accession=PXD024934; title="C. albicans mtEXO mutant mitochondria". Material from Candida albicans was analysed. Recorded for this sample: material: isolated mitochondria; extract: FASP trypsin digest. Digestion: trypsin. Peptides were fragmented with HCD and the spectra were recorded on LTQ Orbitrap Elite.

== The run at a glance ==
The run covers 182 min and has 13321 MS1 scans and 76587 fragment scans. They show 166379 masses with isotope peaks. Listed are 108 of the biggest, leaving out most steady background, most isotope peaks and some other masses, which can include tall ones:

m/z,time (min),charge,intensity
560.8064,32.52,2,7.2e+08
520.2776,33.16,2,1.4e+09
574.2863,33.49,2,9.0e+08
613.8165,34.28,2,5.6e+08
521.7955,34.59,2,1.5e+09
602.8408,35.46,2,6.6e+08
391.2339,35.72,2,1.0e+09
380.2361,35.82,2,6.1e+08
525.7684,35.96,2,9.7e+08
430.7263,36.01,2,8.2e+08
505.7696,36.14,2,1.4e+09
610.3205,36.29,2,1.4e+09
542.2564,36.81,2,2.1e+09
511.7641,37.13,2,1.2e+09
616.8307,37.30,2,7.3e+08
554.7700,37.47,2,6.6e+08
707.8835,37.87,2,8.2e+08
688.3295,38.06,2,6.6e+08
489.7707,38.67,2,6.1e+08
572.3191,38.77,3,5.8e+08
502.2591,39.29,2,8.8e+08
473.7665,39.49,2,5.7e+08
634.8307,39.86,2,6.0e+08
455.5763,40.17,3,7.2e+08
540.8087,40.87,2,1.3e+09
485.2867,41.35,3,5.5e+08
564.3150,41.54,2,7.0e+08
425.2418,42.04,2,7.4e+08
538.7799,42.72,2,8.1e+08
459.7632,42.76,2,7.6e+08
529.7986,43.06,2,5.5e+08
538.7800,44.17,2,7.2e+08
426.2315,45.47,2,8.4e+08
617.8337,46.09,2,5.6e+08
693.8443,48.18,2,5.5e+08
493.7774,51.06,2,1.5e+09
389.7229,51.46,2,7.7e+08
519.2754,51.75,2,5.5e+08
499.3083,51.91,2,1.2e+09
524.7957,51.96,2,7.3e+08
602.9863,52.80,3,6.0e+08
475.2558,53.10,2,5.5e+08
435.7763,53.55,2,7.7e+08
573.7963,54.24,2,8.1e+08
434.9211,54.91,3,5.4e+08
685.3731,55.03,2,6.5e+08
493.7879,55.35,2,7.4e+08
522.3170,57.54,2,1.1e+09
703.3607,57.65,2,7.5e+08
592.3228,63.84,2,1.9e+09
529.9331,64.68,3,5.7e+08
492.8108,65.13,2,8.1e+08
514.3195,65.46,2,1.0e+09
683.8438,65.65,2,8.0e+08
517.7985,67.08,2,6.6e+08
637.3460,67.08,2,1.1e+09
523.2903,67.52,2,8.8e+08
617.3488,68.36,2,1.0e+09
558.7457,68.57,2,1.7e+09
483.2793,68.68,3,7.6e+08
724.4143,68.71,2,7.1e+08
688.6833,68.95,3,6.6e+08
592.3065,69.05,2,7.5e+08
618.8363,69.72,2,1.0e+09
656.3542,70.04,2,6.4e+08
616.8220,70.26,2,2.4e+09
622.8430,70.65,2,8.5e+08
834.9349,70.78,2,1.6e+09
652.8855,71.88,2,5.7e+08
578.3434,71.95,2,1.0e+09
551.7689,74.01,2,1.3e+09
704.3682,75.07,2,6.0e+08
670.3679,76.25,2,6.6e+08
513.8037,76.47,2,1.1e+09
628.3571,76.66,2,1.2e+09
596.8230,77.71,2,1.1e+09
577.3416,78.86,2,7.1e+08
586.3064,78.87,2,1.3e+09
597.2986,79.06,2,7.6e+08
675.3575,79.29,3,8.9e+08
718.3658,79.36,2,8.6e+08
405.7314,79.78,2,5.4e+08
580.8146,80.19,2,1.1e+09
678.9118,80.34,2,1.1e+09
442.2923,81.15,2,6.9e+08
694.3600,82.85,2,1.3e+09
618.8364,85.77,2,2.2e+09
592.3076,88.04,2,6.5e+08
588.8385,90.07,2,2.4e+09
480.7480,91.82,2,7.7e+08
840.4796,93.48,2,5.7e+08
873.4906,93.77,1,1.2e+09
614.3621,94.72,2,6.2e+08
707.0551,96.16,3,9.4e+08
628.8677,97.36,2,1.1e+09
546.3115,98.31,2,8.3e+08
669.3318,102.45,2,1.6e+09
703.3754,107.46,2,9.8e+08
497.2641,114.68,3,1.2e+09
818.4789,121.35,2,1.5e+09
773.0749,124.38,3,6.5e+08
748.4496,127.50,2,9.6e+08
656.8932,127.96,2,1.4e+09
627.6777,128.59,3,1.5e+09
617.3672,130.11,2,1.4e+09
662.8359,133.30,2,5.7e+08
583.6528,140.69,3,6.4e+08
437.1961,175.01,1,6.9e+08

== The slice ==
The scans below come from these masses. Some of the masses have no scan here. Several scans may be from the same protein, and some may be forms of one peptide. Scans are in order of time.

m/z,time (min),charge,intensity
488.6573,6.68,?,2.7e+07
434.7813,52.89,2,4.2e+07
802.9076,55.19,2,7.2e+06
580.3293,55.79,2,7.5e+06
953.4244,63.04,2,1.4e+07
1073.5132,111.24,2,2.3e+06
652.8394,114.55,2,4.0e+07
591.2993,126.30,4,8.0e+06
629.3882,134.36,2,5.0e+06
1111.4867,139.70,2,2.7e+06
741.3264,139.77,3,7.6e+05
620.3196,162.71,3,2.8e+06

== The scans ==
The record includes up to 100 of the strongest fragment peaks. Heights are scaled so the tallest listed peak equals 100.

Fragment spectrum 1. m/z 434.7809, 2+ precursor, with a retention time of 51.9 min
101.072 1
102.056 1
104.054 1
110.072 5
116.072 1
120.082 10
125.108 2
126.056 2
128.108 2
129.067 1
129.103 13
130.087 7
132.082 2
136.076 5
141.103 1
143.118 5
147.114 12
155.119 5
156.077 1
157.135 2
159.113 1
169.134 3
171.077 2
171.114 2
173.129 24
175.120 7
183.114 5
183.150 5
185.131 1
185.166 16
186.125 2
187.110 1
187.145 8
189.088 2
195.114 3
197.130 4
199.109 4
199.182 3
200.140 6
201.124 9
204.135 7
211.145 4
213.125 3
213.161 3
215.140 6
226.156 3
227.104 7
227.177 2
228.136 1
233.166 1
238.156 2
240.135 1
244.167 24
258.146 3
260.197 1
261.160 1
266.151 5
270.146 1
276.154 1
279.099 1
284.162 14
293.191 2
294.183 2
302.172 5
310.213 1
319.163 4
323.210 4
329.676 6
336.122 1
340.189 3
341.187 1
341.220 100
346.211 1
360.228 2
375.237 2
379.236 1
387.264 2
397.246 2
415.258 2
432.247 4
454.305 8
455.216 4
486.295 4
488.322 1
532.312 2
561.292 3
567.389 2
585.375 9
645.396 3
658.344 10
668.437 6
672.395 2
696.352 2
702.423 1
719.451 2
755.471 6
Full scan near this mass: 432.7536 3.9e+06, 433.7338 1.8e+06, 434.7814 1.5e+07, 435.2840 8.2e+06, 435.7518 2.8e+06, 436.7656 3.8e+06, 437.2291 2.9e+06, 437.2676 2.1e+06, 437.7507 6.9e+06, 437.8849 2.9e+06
Ranked matches:
  IVTTPIPK (uncertain, 60%)
  IVTTIPPK (outside chance, 35%)
The order of two neighbouring residues is in doubt.
From: Gly-Xaa carboxypeptidase (CAALFM_C403050CA, A0A1D8PLQ3), if the peptide is right
Assigned peaks (first sequence):
147.11 → y1
244.17 → y2
454.31 → y4
755.47 → y7
213.16 → b2
415.26 → b4
129.10 → y1-H2O
130.09 → y1-NH3
226.16 → y2-H2O
397.25 → b4-H2O
185.17 → a2
387.26 → a4

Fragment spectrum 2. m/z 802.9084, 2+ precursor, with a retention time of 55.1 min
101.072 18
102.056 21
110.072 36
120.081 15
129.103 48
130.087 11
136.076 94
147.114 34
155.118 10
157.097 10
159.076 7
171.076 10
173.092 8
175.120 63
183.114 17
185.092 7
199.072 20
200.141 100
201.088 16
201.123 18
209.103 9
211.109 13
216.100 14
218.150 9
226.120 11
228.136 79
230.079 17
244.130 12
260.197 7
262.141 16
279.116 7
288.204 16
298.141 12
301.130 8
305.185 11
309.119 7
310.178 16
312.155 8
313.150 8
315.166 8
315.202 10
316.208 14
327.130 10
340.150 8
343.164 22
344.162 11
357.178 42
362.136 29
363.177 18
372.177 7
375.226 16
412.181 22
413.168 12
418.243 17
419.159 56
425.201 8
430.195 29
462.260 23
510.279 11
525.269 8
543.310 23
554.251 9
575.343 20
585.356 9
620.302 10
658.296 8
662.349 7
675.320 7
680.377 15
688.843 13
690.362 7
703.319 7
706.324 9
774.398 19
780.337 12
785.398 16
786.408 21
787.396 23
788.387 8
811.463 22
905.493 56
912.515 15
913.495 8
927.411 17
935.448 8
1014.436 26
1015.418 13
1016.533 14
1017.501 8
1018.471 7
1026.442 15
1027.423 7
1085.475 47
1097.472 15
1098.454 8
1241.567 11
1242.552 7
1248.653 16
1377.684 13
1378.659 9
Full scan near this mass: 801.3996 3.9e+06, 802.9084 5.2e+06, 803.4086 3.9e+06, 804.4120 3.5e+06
Ranked matches:
  NLESQQPQHPASGVI (probable, 90%)
From: Serine/threonine-protein phosphatase 2A 56 kDa regulatory subunit (RTS1, Q59Q44)
Assigned peaks:
375.23 → y4
680.38 → y7
905.49 → y9
1248.65 → y12
1377.68 → y13
228.14 → b2
357.18 → b3
211.11 → b2-NH3
340.15 → b3-NH3
200.14 → a2
216.10 → int. ASG
226.12 → int. SGV-H2O
244.13 → int. SGV
313.15 → int. PASG
315.17 → int. ASGV
101.07 → imm Q
102.06 → imm E
110.07 → imm H

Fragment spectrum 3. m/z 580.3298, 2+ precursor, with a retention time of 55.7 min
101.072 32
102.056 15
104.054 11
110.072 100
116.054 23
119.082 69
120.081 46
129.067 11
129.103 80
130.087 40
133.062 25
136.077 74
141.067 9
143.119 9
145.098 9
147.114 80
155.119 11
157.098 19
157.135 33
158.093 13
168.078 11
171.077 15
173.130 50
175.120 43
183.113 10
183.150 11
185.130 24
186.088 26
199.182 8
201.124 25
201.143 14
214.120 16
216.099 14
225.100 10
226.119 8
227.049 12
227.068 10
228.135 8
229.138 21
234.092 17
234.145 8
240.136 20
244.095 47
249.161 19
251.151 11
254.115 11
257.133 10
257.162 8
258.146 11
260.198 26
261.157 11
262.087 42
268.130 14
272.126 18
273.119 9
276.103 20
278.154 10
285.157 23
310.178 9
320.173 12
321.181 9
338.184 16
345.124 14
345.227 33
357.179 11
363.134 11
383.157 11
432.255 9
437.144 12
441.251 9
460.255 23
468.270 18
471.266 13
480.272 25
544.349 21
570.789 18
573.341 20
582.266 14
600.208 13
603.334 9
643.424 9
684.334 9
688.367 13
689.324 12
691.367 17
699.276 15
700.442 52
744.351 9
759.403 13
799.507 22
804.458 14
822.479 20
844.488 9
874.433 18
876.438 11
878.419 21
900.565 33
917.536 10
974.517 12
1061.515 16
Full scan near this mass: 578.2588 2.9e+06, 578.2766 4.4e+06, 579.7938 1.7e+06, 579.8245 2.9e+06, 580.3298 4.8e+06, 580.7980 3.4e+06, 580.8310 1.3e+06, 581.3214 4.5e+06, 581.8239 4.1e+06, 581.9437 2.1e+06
Ranked matches:
  SIHSLAYGALK (uncertain, 40%)
  anything else (uncertain, 60%)
From: Serine/threonine-protein phosphatase 2A 56 kDa regulatory subunit (RTS1, Q59Q44), if the peptide is right
Assigned peaks:
147.11 → y1
260.20 → y2
822.48 → y8
480.27 → y9^2
201.12 → b2
338.18 → b3
129.10 → y1-H2O
130.09 → y1-NH3
804.46 → y8-H2O
471.27 → y9-H2O^2
183.11 → b2-H2O
320.17 → b3-H2O
173.13 → a2
110.07 → imm H
136.08 → imm Y

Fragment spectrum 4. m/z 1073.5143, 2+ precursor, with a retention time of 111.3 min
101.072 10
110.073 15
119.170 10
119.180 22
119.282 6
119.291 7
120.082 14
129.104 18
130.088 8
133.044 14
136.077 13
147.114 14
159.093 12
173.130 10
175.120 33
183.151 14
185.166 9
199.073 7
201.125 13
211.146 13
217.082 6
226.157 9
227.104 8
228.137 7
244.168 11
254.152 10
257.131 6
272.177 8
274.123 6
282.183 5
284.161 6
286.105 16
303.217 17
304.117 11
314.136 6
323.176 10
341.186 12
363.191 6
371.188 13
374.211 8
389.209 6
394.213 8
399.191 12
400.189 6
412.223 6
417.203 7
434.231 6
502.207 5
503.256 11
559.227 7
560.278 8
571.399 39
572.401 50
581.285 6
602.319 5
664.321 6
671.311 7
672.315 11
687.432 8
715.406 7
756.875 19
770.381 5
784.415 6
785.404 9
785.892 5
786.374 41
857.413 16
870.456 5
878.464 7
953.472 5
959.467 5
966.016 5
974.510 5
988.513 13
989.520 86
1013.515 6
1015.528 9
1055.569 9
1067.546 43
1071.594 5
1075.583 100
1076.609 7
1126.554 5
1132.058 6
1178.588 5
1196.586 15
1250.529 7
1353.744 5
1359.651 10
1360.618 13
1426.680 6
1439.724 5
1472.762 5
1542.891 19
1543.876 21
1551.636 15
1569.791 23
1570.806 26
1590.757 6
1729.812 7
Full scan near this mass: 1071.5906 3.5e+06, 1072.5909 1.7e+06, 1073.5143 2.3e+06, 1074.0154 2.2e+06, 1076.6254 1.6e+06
Ranked matches:
  ESSLC[+57.0215]PLYEPIAPESYYK (secure, 99%)
From: Gly-Xaa carboxypeptidase (CAALFM_C403050CA, A0A1D8PLQ3)
Assigned peaks:
147.11 → y1
560.28 → y4
786.37 → y6
857.41 → y7
1067.55 → y9
1196.59 → y10
1359.65 → y11
1472.76 → y12
1569.79 → y13
785.40 → y13^2
1729.81 → y14
217.08 → b2
304.12 → b3
417.20 → b4
129.10 → y1-H2O
130.09 → y1-NH3
671.31 → y5-H2O
953.47 → y8-NH3
1178.59 → y10-H2O
199.07 → b2-H2O
286.11 → b3-H2O
399.19 → b4-H2O
559.23 → b5-H2O
1439.72 → b13-H2O
282.18 → int. PIA
314.14 → int. PES
374.21 → int. PLY
503.26 → int. PLYE
133.04 → imm C(cam)
136.08 → imm Y
1570.81 → y13 iso1

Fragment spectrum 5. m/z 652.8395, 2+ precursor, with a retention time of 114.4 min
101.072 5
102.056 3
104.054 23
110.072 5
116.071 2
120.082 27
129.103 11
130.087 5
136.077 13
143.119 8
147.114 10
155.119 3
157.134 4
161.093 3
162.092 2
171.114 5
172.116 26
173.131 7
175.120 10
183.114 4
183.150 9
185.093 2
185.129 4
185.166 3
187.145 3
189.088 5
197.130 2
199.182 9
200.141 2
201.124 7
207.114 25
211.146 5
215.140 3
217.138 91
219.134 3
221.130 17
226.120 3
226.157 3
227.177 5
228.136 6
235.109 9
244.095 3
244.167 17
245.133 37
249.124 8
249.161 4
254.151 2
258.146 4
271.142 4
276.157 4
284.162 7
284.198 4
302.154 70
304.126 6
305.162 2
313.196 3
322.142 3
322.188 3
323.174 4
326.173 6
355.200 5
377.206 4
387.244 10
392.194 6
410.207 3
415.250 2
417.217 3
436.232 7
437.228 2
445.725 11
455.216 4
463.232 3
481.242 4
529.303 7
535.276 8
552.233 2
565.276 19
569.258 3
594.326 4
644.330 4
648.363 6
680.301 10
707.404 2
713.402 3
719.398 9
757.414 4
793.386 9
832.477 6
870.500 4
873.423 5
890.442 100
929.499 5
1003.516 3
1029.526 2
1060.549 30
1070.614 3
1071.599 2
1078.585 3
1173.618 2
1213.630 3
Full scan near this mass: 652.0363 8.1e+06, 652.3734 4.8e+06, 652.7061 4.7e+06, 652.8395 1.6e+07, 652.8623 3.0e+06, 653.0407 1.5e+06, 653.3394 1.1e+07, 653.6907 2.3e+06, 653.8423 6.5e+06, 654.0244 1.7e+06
Ranked matches:
  MIGLPLDENFR (secure, 99%)
From: Gly-Xaa carboxypeptidase (CAALFM_C403050CA, A0A1D8PLQ3)
Assigned peaks:
175.12 → y1
322.19 → y2
436.23 → y3
565.28 → y4
680.30 → y5
793.39 → y6
890.44 → y7
445.73 → y7^2
1003.52 → y8
1060.55 → y9
1173.62 → y10
245.13 → b2
302.15 → b3
305.16 → y2-NH3
873.42 → y7-NH3
217.14 → a2
644.33 → precursor-NH3^2
143.12 → int. IG-CO
171.11 → int. IG
183.15 → int. LP-CO
211.15 → int. LP
244.10 → int. EN
284.20 → int. IGL
326.17 → int. PLD
455.22 → int. PLDE
569.26 → int. PLDEN
102.06 → imm E
104.05 → imm M
120.08 → imm F

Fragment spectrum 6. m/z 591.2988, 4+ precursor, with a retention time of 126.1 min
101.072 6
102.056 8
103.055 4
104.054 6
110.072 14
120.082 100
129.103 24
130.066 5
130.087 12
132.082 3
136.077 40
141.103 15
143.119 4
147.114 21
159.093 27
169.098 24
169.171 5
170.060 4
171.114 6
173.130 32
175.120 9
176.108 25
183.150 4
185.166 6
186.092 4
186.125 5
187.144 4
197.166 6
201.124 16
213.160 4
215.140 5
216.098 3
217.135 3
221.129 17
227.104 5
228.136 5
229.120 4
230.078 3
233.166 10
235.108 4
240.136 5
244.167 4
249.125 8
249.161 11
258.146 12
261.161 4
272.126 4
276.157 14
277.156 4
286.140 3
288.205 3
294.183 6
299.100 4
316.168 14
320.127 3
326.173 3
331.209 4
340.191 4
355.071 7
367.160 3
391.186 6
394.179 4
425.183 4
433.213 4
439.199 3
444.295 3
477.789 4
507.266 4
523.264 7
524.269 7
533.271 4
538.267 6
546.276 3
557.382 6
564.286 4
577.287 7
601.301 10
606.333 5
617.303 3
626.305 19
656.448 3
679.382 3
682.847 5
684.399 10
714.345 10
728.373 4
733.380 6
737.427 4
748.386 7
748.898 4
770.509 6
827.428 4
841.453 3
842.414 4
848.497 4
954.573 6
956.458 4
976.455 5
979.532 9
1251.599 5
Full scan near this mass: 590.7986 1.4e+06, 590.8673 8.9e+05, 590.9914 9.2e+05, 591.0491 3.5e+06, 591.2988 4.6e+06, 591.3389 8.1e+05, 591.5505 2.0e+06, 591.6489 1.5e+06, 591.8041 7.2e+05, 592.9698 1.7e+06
Ranked matches:
  FTPAFIGDFIGETHIHSVDEK picked at isotope +2 (secure, 99%)
From: Gly-Xaa carboxypeptidase (CAALFM_C403050CA, A0A1D8PLQ3)
Assigned peaks:
147.11 → y1
276.16 → y2
391.19 → y3
577.29 → y5
714.35 → y6
827.43 → y7
533.27 → y9^2
1251.60 → y11
626.31 → y11^2
682.85 → y12^2
842.41 → y15^2
249.13 → b2
564.29 → b5
129.10 → y1-H2O
130.09 → y1-NH3
258.15 → y2-H2O
130.07 → y2-NH3^2
524.27 → y9-H2O^2
617.30 → y11-H2O^2
546.28 → b5-H2O
221.13 → a2
286.14 → int. IGD
316.17 → int. PAF
320.13 → int. GDF
425.18 → int. GETH
433.21 → int. FIGD
439.20 → int. HSVD
601.30 → int. PAFIGD
102.06 → imm E
110.07 → imm H
120.08 → imm F

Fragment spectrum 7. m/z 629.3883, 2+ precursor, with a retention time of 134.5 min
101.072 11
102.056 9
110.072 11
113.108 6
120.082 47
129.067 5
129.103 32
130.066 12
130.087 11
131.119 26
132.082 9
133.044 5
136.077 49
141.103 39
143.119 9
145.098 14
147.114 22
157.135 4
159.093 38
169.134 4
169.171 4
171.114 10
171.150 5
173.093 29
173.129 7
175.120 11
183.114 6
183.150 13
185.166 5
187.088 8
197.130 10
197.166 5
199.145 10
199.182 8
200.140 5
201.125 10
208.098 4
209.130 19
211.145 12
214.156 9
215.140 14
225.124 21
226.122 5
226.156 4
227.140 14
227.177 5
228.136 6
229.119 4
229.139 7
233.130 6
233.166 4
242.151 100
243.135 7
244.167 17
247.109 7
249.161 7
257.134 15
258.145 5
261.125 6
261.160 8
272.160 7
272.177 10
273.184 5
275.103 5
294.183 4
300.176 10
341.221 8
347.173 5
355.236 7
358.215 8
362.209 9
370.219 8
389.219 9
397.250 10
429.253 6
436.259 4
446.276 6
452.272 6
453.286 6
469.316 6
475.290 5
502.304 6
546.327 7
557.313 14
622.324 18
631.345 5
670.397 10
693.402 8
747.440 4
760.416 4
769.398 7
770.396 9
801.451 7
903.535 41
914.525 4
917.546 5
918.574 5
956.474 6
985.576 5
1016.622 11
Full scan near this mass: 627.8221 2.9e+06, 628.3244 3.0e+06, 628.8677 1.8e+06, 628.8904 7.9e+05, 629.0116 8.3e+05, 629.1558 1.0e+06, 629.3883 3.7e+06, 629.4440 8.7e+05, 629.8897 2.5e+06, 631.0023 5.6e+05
Ranked matches:
  IQIPLFAQLSK (secure, 99%)
From: Serine/threonine-protein phosphatase 2A 56 kDa regulatory subunit (RTS1, Q59Q44)
Assigned peaks:
147.11 → y1
475.29 → y4
546.33 → y5
693.40 → y6
903.54 → y8
452.27 → y8^2
1016.62 → y9
242.15 → b2
355.24 → b3
129.10 → y1-H2O
130.09 → y1-NH3
225.12 → b2-NH3
214.16 → a2
347.17 → int. FAQ
358.22 → int. PLF
429.25 → int. PLFA
557.31 → int. PLFAQ
670.40 → int. PLFAQL
101.07 → imm Q
120.08 → imm F

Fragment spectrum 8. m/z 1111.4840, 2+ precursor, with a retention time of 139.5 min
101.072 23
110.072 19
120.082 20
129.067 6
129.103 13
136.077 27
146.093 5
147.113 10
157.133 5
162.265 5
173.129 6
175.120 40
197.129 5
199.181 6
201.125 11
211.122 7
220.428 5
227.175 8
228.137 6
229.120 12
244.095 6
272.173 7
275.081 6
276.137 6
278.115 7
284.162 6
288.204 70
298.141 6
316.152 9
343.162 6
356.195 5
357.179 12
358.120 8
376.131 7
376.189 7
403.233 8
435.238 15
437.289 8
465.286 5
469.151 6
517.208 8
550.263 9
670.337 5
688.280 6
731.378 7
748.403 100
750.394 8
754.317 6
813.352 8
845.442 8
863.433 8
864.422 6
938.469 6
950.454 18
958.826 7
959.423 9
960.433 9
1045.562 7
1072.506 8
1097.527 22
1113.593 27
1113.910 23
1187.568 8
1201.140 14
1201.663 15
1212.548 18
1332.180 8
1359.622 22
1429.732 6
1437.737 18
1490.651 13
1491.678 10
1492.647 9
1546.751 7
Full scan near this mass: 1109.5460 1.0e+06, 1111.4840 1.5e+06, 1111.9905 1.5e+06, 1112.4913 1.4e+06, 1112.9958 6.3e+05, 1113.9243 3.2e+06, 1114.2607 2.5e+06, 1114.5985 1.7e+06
Ranked matches:
  IDQC[+57.0215]NTMFDFSDPTFDIR (secure, 99%)
From: Serine/threonine-protein phosphatase 2A 56 kDa regulatory subunit (RTS1, Q59Q44)
Assigned peaks:
175.12 → y1
288.20 → y2
403.23 → y3
748.40 → y6
863.43 → y7
950.45 → y8
1097.53 → y9
1212.55 → y10
1359.62 → y11
1490.65 → y12
229.12 → b2
357.18 → b3
517.21 → b4
731.38 → y6-NH3
201.13 → a2
244.10 → int. DQ
275.08 → int. C[+57.0215]N
358.12 → int. C[+57.0215]NT-H2O
376.13 → int. C[+57.0215]NT
376.19 → int. FDI
101.07 → imm Q
120.08 → imm F

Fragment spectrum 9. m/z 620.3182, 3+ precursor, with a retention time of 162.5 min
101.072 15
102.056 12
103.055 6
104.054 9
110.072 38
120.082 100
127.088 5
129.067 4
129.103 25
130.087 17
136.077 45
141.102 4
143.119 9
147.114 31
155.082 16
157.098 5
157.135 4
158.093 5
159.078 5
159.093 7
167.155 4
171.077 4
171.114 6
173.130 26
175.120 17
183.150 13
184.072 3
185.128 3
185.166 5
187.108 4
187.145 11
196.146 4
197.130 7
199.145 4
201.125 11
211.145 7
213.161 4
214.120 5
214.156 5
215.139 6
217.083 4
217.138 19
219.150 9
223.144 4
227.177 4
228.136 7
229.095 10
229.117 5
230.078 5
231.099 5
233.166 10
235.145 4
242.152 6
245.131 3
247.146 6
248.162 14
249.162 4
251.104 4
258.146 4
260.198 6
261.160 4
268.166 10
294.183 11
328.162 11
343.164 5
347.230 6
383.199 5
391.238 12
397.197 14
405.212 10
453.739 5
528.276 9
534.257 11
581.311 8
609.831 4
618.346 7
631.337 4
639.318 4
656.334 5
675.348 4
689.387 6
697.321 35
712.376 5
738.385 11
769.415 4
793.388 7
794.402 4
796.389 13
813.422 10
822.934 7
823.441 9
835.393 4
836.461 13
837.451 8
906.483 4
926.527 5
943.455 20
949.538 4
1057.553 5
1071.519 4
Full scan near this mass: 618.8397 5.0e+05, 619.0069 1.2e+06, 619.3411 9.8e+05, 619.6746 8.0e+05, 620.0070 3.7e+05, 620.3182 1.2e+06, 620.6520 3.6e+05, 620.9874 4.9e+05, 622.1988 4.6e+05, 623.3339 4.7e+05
Ranked matches:
  SINNVFLQFVYETER (secure, 99%)
From: Serine/threonine-protein phosphatase 2A 56 kDa regulatory subunit (RTS1, Q59Q44)
Assigned peaks:
175.12 → y1
405.21 → y3
534.26 → y4
697.32 → y5
796.39 → y6
943.46 → y7
1071.52 → y8
201.13 → b2
528.28 → b5
675.35 → b6
158.09 → y1-NH3
173.13 → a2
328.16 → int. NNV
101.07 → imm Q
102.06 → imm E
120.08 → imm F
136.08 → imm Y
Probable second peptide in the scan: LPGISETAHIFAGVDVTK (3+, m/z 619.01): y1 147.11, b2 211.15, y2 248.16, b3 268.17, y3 347.23, y6 618.35, y7 689.39, b8 769.42, y8 836.46, y9 949.54

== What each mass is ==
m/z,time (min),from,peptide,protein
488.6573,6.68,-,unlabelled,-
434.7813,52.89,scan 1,IVTTPIPK (uncertain),"Gly-Xaa carboxypeptidase (A0A1D8PLQ3), if the peptide is right"
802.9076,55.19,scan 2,NLESQQPQHPASGVI,RTS1
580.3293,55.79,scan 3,SIHSLAYGALK (only a guess),"RTS1, if the peptide is right"
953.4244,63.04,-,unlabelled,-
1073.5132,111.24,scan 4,ESSLC[+57.0215]PLYEPIAPESYYK,Gly-Xaa carboxypeptidase (A0A1D8PLQ3)
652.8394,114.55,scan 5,MIGLPLDENFR,Gly-Xaa carboxypeptidase (A0A1D8PLQ3)
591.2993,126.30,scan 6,FTPAFIGDFIGETHIHSVDEK picked at isotope +2,Gly-Xaa carboxypeptidase (A0A1D8PLQ3)
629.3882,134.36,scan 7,IQIPLFAQLSK,RTS1
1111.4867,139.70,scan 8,IDQC[+57.0215]NTMFDFSDPTFDIR,RTS1
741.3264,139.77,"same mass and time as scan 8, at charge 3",IDQC[+57.0215]NTMFDFSDPTFDIR,RTS1
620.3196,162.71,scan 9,SINNVFLQFVYETER,RTS1

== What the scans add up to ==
- Scans 2, 7, 8 and 9: 4 peptides of Serine/threonine-protein phosphatase 2A 56 kDa regulatory subunit (RTS1, Q59Q44). These scans cover residues 289-306, 445-459, 565-575 and 836-850 of its 850 residues. Scan 3 may belong here too.
- Scans 4, 5 and 6: 3 peptides of Gly-Xaa carboxypeptidase (CAALFM_C403050CA, A0A1D8PLQ3). These scans cover residues 1-11, 51-68 and 532-552 of its 580 residues. Scan 1 may belong here too.